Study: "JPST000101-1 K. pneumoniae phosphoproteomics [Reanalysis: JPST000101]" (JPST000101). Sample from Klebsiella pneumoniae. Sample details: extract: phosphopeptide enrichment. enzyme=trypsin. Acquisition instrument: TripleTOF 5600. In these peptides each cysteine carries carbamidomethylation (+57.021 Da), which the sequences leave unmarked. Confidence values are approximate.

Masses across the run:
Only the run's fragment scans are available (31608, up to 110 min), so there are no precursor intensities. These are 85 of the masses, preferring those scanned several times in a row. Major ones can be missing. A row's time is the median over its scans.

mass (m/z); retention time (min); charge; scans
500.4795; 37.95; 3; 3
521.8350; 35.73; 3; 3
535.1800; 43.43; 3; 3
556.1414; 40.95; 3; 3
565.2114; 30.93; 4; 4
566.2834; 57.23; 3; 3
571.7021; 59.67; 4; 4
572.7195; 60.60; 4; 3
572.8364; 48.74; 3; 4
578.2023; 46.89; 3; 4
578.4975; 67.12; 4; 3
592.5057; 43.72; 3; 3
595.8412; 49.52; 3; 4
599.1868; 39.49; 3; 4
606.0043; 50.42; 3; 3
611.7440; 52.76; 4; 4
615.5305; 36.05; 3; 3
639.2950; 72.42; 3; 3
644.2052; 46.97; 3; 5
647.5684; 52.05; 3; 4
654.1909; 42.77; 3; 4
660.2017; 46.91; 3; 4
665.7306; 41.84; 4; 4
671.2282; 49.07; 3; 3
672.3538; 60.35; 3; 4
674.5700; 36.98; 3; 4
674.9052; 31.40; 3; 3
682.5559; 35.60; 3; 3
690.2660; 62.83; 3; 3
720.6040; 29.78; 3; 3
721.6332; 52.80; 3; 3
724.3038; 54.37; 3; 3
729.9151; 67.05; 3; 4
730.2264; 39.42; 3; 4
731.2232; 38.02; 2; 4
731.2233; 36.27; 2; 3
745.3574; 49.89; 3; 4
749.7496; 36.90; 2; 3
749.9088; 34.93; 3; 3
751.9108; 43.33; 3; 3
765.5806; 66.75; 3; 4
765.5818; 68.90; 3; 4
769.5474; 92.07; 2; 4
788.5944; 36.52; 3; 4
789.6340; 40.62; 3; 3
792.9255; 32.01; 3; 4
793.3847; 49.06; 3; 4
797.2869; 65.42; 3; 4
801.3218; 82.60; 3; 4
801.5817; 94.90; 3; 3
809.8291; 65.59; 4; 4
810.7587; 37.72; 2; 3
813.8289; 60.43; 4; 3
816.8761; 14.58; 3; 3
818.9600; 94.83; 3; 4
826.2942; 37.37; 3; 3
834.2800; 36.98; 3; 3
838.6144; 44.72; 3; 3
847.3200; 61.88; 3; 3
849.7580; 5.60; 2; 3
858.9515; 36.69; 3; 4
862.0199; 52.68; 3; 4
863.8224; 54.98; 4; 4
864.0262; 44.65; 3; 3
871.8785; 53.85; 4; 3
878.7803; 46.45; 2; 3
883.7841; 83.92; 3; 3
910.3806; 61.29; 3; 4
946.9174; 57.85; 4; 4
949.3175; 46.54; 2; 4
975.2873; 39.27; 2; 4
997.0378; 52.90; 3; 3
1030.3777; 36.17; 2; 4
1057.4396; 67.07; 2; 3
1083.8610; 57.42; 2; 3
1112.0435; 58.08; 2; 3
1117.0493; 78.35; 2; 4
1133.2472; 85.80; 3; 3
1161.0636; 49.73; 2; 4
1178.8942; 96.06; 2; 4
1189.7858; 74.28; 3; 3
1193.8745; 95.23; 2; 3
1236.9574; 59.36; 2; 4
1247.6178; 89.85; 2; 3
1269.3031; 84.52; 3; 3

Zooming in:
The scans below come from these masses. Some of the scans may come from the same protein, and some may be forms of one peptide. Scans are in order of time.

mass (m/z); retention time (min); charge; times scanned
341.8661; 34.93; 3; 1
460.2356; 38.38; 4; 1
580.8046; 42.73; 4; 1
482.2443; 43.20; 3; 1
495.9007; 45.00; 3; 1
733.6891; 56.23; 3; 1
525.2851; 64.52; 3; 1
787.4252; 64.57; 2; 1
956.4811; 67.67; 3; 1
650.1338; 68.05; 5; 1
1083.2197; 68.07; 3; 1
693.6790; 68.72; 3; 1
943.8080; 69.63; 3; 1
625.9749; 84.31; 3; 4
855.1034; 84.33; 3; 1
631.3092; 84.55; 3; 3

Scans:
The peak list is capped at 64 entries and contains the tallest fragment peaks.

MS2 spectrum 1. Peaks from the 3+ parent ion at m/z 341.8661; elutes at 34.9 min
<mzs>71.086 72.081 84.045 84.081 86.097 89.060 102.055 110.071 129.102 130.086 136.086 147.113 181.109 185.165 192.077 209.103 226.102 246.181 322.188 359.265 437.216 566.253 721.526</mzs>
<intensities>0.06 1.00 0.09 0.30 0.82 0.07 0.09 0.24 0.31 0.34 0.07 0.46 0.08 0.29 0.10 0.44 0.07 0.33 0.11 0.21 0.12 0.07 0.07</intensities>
Shortlist:
1. AHLDEVIVK (prob. 0.99)
Protein: DUF2526 family protein (IE991_20450, A0A927HJ95)
What each peak is: 147.113 -> y1, 246.181 -> y2, 359.265 -> y3, 209.103 -> b2, 322.188 -> b3, 437.216 -> b4, 566.253 -> b5, 129.102 -> y1-H2O, 130.086 -> y1-NH3, 181.109 -> a2, 72.081 -> immonium V, 84.045 -> immonium E-H2O, 84.081 -> immonium K-NH3, 86.097 -> immonium L/I, 102.055 -> immonium E, 110.071 -> immonium H

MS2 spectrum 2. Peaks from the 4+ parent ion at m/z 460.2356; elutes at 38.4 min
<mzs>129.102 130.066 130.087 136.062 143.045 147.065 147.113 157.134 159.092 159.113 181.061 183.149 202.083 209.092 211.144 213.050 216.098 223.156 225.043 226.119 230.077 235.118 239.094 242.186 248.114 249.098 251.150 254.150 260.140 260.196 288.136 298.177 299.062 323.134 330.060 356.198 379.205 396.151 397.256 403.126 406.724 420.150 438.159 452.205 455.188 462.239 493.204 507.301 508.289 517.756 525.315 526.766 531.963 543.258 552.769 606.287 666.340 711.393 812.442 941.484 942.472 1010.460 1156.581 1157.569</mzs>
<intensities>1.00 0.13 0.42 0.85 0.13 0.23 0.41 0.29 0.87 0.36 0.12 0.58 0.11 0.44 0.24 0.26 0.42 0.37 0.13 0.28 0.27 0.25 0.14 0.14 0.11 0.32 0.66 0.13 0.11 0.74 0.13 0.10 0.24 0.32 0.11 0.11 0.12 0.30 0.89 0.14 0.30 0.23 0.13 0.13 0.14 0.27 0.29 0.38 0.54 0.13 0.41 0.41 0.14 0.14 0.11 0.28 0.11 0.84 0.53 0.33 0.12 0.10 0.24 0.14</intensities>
Shortlist:
1. NDNKPLSQETWQHLK (prob. 0.99)
Protein: Phosphoenolpyruvate carboxykinase (ATP) (pckA_1, A0A2X3D0W8)
What each peak is: 147.113 -> y1, 260.196 -> y2, 397.256 -> y3, 525.315 -> y4, 711.393 -> y5, 356.198 -> y5++, 812.442 -> y6, 406.724 -> y6++, 941.484 -> y7, 1156.581 -> y9, 230.077 -> b2, 129.102 -> y1-H2O, 130.087 -> y1-NH3, 242.186 -> y2-H2O, 507.301 -> y4-H2O, 508.289 -> y4-NH3, 462.239 -> y7-H2O++, 526.766 -> y8-NH3++, 213.050 -> b2-NH3, 455.188 -> b4-NH3, 202.083 -> a2, 183.149 -> internal-PL-CO, 211.144 -> internal-PL, 216.098 -> internal-SQ, 223.156 -> internal-HL-CO, 251.150 -> internal-HL, 260.140 -> internal-TW-CO, 288.136 -> internal-TW, 298.177 -> internal-PLS, 452.205 -> internal-WQH, 159.092 -> immonium W

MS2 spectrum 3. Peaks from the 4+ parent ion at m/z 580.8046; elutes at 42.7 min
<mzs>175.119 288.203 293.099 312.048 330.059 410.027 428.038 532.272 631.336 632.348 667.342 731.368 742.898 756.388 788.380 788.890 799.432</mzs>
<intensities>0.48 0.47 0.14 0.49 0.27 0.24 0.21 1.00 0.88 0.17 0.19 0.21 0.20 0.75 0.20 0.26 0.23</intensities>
Shortlist:
1. RFHHQRPM(+15.99)LNAGNIVDELR selected as M+1 (prob. 0.90)
Protein: Spermidine/putrescine ABC transporter (SAMEA4364603_02102, A0A332I684)
What each peak is: 175.119 -> y1, 288.203 -> y2, 532.272 -> y4, 631.336 -> y5, 667.342 -> b10++, 731.368 -> b12++

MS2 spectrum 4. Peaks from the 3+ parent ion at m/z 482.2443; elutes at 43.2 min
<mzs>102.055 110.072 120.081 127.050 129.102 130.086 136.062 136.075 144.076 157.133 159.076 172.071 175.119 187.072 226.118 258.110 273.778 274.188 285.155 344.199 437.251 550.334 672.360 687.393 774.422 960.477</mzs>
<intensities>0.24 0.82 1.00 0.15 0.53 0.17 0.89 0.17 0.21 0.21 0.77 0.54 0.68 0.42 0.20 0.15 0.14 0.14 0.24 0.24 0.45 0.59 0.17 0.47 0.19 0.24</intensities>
Shortlist:
1. NGLAEDASHLYVR (prob. 0.50)
2. NGLAEDASHIYVR (prob. 0.50)
The sequence fits with Ile and with Leu.
Protein: Universal stress protein G (uspG_2, A0A508ZVW5)
What each peak is, assuming the first: 175.119 -> y1, 274.188 -> y2, 437.251 -> y3, 550.334 -> y4, 687.393 -> y5, 344.199 -> y5++, 774.422 -> y6, 172.071 -> b2, 285.155 -> b3, 144.076 -> a2, 159.076 -> internal-AS, 187.072 -> internal-DA, 102.055 -> immonium E, 110.072 -> immonium H, 136.075 -> immonium Y

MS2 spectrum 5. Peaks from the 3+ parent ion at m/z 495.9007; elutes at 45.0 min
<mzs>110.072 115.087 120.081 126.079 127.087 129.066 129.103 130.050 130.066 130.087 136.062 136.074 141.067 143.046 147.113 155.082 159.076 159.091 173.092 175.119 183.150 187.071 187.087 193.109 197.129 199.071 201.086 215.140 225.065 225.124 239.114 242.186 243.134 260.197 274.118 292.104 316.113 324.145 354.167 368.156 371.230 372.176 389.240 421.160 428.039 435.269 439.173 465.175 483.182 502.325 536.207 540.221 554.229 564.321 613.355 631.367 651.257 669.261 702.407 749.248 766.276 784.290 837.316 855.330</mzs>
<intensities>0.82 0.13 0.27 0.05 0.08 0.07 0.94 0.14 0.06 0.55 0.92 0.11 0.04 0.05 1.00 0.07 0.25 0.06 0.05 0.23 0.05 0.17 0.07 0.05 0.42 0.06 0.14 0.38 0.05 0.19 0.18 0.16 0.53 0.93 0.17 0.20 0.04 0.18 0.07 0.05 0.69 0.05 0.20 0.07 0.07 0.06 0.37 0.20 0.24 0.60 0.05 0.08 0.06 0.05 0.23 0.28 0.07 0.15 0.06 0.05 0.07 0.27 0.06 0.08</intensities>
Shortlist:
1. DWHTEDAEIELK (prob. 0.99)
Protein: Protein kinase-like protein (yniA, A0A377X9Y5)
What each peak is: 147.113 -> y1, 260.197 -> y2, 389.240 -> y3, 502.325 -> y4, 631.367 -> y5, 702.407 -> y6, 439.173 -> b3, 540.221 -> b4, 669.261 -> b5, 784.290 -> b6, 855.330 -> b7, 129.103 -> y1-H2O, 130.087 -> y1-NH3, 242.186 -> y2-H2O, 371.230 -> y3-H2O, 613.355 -> y5-H2O, 421.160 -> b3-H2O, 651.257 -> b5-H2O, 766.276 -> b6-H2O, 837.316 -> b7-H2O, 274.118 -> a2, 159.076 -> internal-DA-CO, 173.092 -> internal-AE-CO, 187.071 -> internal-DA, 201.086 -> internal-AE, 215.140 -> internal-EI-CO, 225.124 -> internal-EI-H2O, 239.114 -> internal-HT, 243.134 -> internal-EI, 316.113 -> internal-EDA, 324.145 -> internal-WH, 354.167 -> internal-EIE-H2O, 368.156 -> internal-HTE, 372.176 -> internal-EIE, 483.182 -> internal-HTED, 110.072 -> immonium H, 159.091 -> immonium W

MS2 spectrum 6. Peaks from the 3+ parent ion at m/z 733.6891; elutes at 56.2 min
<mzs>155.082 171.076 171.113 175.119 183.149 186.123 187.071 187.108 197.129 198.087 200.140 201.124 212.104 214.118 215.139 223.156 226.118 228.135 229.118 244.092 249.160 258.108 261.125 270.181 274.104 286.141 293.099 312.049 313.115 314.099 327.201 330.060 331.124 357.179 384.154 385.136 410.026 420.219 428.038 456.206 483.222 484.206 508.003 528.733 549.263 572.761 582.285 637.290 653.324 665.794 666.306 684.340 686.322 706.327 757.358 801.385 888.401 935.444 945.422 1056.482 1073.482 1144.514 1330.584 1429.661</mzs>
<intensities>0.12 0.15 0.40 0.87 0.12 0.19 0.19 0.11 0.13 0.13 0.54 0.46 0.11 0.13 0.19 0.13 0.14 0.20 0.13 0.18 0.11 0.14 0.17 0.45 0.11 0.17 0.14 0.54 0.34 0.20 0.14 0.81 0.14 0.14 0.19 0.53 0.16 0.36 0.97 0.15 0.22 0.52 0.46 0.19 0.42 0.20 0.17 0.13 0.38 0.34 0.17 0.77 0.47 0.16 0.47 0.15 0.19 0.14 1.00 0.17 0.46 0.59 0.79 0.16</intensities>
Shortlist:
1. QSDAVVAVVGEAQGMAHEASSR (prob. 0.99)
Protein: Periplasmic beta-glucosidase (CP554_14415, A0AAX1BSA5)
What each peak is: 175.119 -> y1, 420.219 -> y4, 549.263 -> y5, 686.322 -> y6, 757.358 -> y7, 888.401 -> y8, 945.422 -> y9, 1073.482 -> y10, 1144.514 -> y11, 572.761 -> y11++, 637.290 -> y12++, 1330.584 -> y13, 665.794 -> y13++, 1429.661 -> y14, 331.124 -> b3, 528.733 -> y10-NH3++, 706.327 -> y14-H2O++, 198.087 -> b2-H2O, 313.115 -> b3-H2O, 314.099 -> b3-NH3, 384.154 -> b4-H2O, 385.136 -> b4-NH3, 483.222 -> b5-H2O, 484.206 -> b5-NH3, 582.285 -> b6-H2O, 653.324 -> b7-H2O, 171.113 -> internal-AV, 187.071 -> internal-DA, 258.108 -> internal-GEA, 270.181 -> internal-AVV, 274.104 -> internal-SDA, 286.141 -> internal-DAV, 327.201 -> internal-AVVG, 357.179 -> internal-VGEA

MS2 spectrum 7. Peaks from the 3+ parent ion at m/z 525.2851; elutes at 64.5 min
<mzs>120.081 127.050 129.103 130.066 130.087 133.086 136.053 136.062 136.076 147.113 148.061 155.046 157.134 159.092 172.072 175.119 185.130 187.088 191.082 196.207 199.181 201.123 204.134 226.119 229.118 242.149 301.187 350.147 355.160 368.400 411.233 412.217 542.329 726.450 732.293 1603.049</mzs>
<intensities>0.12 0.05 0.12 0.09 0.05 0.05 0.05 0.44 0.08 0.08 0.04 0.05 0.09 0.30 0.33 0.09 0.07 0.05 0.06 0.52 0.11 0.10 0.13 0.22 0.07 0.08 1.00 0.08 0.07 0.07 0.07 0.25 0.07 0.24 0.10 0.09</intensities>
Shortlist:
1. GNVEYWVALIQPGK (prob. 0.90)
Protein: Large ribosomal subunit protein uL16 (rplP, A6TEW5)
What each peak is: 147.113 -> y1, 204.134 -> y2, 301.187 -> y3, 542.329 -> y5, 726.450 -> y7, 172.072 -> b2, 129.103 -> y1-H2O, 130.087 -> y1-NH3, 411.233 -> y4-H2O, 412.217 -> y4-NH3, 155.046 -> b2-NH3, 732.293 -> b6-NH3, 157.134 -> internal-AL-CO, 185.130 -> internal-AL, 201.123 -> internal-VE-CO, 226.119 -> internal-QP, 229.118 -> internal-VE, 242.149 -> internal-IQ, 350.147 -> internal-YW, 136.076 -> immonium Y, 159.092 -> immonium W

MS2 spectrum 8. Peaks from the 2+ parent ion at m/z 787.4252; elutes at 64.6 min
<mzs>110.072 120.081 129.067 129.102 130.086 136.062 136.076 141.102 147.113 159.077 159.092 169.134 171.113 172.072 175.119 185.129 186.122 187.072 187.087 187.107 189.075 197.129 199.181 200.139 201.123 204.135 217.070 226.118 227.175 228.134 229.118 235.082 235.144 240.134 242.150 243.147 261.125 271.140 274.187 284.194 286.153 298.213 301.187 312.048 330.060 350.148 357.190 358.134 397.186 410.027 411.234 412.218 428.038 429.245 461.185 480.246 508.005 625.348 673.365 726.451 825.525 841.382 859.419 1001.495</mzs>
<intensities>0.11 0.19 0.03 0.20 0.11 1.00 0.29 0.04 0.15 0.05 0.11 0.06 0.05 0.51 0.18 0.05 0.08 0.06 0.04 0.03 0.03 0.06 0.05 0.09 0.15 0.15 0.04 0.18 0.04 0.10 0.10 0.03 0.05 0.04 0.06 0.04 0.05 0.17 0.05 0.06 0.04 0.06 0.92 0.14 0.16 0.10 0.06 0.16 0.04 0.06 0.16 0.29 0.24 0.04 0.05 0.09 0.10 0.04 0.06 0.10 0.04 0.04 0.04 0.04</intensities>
Same neutral mass as scan 7, in a different charge state and at about the same time. Shared peaks include scan 7's b2, y1, y2, y3 and y7.
Shortlist:
1. GNVEYWVALIQPGK (prob. 0.99)
Protein: Large ribosomal subunit protein uL16 (rplP, A6TEW5)
What each peak is: 147.113 -> y1, 204.135 -> y2, 301.187 -> y3, 429.245 -> y4, 726.451 -> y7, 825.525 -> y8, 172.072 -> b2, 271.140 -> b3, 129.102 -> y1-H2O, 130.086 -> y1-NH3, 186.122 -> y2-H2O, 187.107 -> y2-NH3, 411.234 -> y4-H2O, 412.218 -> y4-NH3, 243.147 -> a3, 298.213 -> internal-ALI, 357.190 -> internal-WVA, 136.076 -> immonium Y, 159.092 -> immonium W

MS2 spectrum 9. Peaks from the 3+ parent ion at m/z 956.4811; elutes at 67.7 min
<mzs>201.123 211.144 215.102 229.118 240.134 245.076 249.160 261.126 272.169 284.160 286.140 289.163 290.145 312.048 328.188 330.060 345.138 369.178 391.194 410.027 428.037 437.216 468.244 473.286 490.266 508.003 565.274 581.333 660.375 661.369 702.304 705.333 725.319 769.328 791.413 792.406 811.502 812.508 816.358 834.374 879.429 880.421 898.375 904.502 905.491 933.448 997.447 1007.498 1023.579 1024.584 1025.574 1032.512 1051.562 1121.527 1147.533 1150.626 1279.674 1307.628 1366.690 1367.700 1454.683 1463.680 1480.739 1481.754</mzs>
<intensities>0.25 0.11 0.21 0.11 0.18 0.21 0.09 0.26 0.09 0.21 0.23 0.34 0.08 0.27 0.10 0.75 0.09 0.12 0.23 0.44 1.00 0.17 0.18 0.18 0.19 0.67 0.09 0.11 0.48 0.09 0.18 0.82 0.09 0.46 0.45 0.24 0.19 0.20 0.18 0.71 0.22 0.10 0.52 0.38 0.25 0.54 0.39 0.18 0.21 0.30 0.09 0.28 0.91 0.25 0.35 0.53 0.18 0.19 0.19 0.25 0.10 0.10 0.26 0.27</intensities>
Shortlist:
1. QFITPDNVQNGVVFWNQYQDALNR selected as M+1 (prob. 0.55)
2. QFITPDNVQN(+0.98)GVVFWNQYQDALNR (prob. 0.25)
A deamidated peptide is hard to tell from a heavier isotope of the unmodified one.
Protein: Murein hydrolase B (mltB, A0A378FR96), if the peptide is right
What each peak is, assuming the first: 289.163 -> y2, 473.286 -> y4, 879.429 -> y7, 1007.498 -> y8, 1121.527 -> y9, 1307.628 -> y10, 1454.683 -> y11, 490.266 -> b4

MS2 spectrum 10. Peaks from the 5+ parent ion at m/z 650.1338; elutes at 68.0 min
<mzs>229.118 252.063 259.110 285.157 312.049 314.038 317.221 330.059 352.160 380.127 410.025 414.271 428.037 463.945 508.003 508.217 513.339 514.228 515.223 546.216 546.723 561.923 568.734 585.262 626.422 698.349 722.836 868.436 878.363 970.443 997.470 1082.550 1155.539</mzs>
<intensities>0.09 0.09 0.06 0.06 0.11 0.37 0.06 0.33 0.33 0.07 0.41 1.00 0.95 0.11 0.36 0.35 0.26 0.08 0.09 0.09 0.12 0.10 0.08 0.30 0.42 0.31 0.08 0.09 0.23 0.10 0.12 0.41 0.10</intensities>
Shortlist:
1. DVHYYAEHITVDIGHADGWLNNVIVPIGK selected as M+1 (prob. 0.80)
Protein: Spermidine/putrescine ABC transporter (SAMEA4364603_02102, A0A332I684), if the peptide is right
What each peak is: 317.221 -> y3, 414.271 -> y4, 513.339 -> y5, 626.422 -> y6, 352.160 -> b3, 515.223 -> b4, 878.363 -> b7, 508.217 -> b8++, 1082.550 -> precursor+++

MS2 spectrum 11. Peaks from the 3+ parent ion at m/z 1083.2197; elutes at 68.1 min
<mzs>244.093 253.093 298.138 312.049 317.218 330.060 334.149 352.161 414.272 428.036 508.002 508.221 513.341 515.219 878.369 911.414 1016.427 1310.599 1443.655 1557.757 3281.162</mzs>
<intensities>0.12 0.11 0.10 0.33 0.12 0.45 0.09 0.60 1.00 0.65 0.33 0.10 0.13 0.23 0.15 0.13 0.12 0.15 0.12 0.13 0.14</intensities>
Shortlist:
1. DVHYYAEHITVDIGHADGWLNNVIVPIGK selected as M+2 (prob. 0.85)
Protein: Spermidine/putrescine ABC transporter (SAMEA4364603_02102, A0A332I684)
What each peak is: 317.218 -> y3, 414.272 -> y4, 513.341 -> y5, 352.161 -> b3, 515.219 -> b4, 878.369 -> b7, 508.221 -> b8++, 1443.655 -> b12, 1310.599 -> b23++, 334.149 -> b3-H2O, 244.093 -> internal-ADG

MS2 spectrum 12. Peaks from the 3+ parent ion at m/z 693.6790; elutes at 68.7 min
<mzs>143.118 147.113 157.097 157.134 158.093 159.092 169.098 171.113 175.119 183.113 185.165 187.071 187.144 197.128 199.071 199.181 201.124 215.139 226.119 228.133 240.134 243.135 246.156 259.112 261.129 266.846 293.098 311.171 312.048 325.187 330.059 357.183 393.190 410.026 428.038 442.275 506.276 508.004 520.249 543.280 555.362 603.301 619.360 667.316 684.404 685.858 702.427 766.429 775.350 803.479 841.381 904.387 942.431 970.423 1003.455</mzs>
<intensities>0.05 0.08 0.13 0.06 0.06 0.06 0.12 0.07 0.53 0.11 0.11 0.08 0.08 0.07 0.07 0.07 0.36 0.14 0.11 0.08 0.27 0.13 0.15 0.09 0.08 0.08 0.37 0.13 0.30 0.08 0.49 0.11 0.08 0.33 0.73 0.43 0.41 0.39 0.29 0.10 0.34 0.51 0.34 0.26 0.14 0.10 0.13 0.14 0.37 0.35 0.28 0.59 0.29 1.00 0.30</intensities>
Shortlist:
1. RAEYFSSELETFLLM(+15.99)AR (prob. 0.99)
Protein: Murein hydrolase B (mltB, A0A378FR96)
What each peak is: 175.119 -> y1, 246.156 -> y2, 393.190 -> y3, 506.276 -> y4, 619.360 -> y5, 766.429 -> y6, 357.183 -> b3, 520.249 -> b4, 667.316 -> b5, 841.381 -> b7, 970.423 -> b8, 158.093 -> y1-NH3, 442.275 -> y4-CH4SO, 555.362 -> y5-CH4SO, 702.427 -> y6-CH4SO, 803.479 -> y7-CH4SO, 942.431 -> a8

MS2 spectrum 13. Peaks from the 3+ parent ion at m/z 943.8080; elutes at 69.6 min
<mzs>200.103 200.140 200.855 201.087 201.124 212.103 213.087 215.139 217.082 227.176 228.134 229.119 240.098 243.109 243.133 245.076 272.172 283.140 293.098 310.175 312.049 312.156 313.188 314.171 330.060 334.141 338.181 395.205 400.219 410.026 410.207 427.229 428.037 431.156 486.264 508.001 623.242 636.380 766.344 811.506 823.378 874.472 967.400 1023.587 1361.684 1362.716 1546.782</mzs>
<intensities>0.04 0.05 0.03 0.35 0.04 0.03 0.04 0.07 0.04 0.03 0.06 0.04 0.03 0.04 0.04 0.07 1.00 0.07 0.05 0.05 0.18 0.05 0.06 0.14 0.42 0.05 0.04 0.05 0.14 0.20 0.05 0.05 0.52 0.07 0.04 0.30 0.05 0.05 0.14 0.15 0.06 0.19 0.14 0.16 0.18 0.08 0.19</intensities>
Shortlist:
1. AEIAQNLWDEIGQGSTEITHVNLYK (prob. 0.90)
Protein: Spermidine/putrescine ABC transporter (SAMEA4364603_02102, A0A332I684)
What each peak is: 310.175 -> y2, 636.380 -> y5, 874.472 -> y7, 1361.684 -> y12, 1546.782 -> y14, 201.087 -> b2, 314.171 -> b3

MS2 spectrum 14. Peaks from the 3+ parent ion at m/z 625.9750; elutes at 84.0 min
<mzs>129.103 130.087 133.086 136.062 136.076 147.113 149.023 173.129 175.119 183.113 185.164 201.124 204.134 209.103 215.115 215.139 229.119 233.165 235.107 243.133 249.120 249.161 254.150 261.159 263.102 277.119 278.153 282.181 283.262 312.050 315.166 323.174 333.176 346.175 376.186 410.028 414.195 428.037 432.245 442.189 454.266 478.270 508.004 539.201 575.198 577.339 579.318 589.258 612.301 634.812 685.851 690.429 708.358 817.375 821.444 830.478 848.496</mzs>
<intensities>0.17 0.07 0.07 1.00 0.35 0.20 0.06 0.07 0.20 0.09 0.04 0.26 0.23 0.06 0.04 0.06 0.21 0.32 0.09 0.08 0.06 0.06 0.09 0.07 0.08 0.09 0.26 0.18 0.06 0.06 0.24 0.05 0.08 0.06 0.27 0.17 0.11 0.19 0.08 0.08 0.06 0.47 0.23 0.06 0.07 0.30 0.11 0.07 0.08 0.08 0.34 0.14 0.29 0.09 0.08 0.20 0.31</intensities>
Shortlist:
1. IDFIDSS(+79.97)GLGTLVSLMK (prob. 0.50)
2. IDFIDS(+79.97)SGLGTLVSLMK (prob. 0.45)
Localization is not certain.
Protein: Anti-sigma factor antagonist (FME62_05355, A0A0C2II94)
What each peak is, assuming the first: 147.113 -> y1, 278.153 -> y2, 478.270 -> y4, 577.339 -> y5, 690.429 -> y6, 848.496 -> y8, 229.119 -> b2, 376.186 -> b3, 129.103 -> y1-H2O, 130.087 -> y1-NH3, 830.478 -> y8-H2O, 817.375 -> b8-H3PO4, 201.124 -> a2

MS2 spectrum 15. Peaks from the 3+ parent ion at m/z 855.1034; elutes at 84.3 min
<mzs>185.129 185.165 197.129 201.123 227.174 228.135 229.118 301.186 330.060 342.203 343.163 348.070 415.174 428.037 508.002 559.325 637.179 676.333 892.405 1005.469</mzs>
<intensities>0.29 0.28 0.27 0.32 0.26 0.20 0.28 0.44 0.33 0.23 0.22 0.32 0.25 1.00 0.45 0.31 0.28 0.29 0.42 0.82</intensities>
Shortlist: no peptide assigned

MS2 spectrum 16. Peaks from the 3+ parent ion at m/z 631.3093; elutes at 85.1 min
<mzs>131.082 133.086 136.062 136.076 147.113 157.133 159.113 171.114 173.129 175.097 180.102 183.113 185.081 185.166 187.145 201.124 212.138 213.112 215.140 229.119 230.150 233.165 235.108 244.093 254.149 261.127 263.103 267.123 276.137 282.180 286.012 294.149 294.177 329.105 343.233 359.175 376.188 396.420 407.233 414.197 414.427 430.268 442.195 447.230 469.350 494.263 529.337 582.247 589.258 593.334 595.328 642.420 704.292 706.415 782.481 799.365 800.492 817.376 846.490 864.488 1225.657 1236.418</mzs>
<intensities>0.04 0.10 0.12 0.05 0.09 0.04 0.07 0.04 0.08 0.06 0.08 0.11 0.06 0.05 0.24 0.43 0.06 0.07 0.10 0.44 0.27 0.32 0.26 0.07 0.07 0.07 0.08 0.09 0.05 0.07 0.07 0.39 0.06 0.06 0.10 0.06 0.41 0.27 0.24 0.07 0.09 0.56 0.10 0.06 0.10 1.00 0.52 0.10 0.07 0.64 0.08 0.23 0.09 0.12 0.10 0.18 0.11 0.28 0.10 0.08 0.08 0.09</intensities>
Shortlist:
1. IDFIDSS(+79.97)GLGTLVSLM(+15.99)K (prob. 0.50)
2. IDFIDS(+79.97)SGLGTLVSLM(+15.99)K (prob. 0.45)
Localization is not certain.
Protein: Anti-sigma factor antagonist (FME62_05355, A0A0C2II94)
What each peak is, assuming the first: 147.113 -> y1, 294.149 -> y2, 407.233 -> y3, 494.263 -> y4, 593.334 -> y5, 706.415 -> y6, 864.488 -> y8, 229.119 -> b2, 376.188 -> b3, 230.150 -> y2-CH4SO, 276.137 -> y2-H2O, 343.233 -> y3-CH4SO, 430.268 -> y4-CH4SO, 529.337 -> y5-CH4SO, 642.420 -> y6-CH4SO, 800.492 -> y8-CH4SO, 817.376 -> b8-H3PO4, 201.124 -> a2, 171.114 -> internal-GL, 187.145 -> internal-TL-CO, 215.140 -> internal-TL, 235.108 -> internal-DF-CO, 261.127 -> internal-LM(+15.99), 263.103 -> internal-DF, 447.230 -> internal-VSLM(+15.99)

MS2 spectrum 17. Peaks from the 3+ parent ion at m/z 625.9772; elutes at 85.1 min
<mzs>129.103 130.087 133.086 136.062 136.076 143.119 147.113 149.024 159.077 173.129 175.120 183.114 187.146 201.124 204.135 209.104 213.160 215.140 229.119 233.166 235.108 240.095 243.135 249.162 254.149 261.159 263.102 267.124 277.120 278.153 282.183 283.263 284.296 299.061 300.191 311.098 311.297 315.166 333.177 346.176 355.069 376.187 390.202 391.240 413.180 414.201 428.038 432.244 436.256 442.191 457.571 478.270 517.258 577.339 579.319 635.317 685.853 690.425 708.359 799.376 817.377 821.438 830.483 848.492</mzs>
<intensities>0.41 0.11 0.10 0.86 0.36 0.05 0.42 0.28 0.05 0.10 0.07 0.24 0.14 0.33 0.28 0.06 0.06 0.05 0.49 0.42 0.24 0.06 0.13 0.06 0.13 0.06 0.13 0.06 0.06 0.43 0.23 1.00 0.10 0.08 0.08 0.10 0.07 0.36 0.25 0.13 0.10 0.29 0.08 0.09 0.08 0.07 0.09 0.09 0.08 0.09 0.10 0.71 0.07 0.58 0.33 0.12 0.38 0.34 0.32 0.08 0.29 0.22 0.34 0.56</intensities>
Shortlist:
1. IDFIDSS(+79.97)GLGTLVSLMK (prob. 0.50)
2. IDFIDS(+79.97)SGLGTLVSLMK (prob. 0.50)
Localization is not certain.
Protein: Anti-sigma factor antagonist (FME62_05355, A0A0C2II94)
What each peak is, assuming the first: 147.113 -> y1, 278.153 -> y2, 391.240 -> y3, 478.270 -> y4, 577.339 -> y5, 690.425 -> y6, 848.492 -> y8, 229.119 -> b2, 376.187 -> b3, 129.103 -> y1-H2O, 130.087 -> y1-NH3, 830.483 -> y8-H2O, 817.377 -> b8-H3PO4, 201.124 -> a2, 282.183 -> internal-LVS-H2O, 300.191 -> internal-LVS

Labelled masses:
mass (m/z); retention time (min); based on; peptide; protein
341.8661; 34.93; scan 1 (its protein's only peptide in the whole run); AHLDEVIVK; DUF2526 family protein (A0A927HJ95) (rests on one peptide)
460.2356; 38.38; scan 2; NDNKPLSQETWQHLK; Phosphoenolpyruvate carboxykinase (ATP) (A0A2X3D0W8)
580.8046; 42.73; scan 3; RFHHQRPM(+15.99)LNAGNIVDELR selected as M+1; Spermidine/putrescine ABC transporter (A0A332I684)
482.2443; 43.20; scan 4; NGLAEDASHLYVR (I or L uncertain); Universal stress protein G (A0A508ZVW5)
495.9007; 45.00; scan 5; DWHTEDAEIELK; yniA
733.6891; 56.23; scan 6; QSDAVVAVVGEAQGMAHEASSR; Periplasmic beta-glucosidase (A0AAX1BSA5)
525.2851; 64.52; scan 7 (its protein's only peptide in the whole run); GNVEYWVALIQPGK; rplP (rests on one peptide)
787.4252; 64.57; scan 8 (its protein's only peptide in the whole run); GNVEYWVALIQPGK; rplP (rests on one peptide)
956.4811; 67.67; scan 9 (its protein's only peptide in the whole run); QFITPDNVQNGVVFWNQYQDALNR selected as M+1 (uncertain); mltB, if the peptide is right (rests on one peptide)
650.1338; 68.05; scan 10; DVHYYAEHITVDIGHADGWLNNVIVPIGK selected as M+1 (uncertain); Spermidine/putrescine ABC transporter (A0A332I684), if the peptide is right
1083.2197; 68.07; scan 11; DVHYYAEHITVDIGHADGWLNNVIVPIGK selected as M+2; Spermidine/putrescine ABC transporter (A0A332I684)
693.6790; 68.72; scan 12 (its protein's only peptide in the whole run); RAEYFSSELETFLLM(+15.99)AR; mltB (rests on one peptide)
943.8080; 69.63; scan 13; AEIAQNLWDEIGQGSTEITHVNLYK; Spermidine/putrescine ABC transporter (A0A332I684)
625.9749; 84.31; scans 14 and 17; IDFIDSS(+79.97)GLGTLVSLMK (site uncertain); Anti-sigma factor antagonist (A0A0C2II94)
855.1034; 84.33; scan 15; not assigned; -
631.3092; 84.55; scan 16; IDFIDSS(+79.97)GLGTLVSLM(+15.99)K (site uncertain); Anti-sigma factor antagonist (A0A0C2II94)

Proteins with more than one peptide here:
- Scans 3, 11 and 13: 3 peptides of Spermidine/putrescine ABC transporter (SAMEA4364603_02102, A0A332I684). These scans cover residues 118-136, 193-217 and 291-319 of its 366 residues. Scan 10 may belong here too.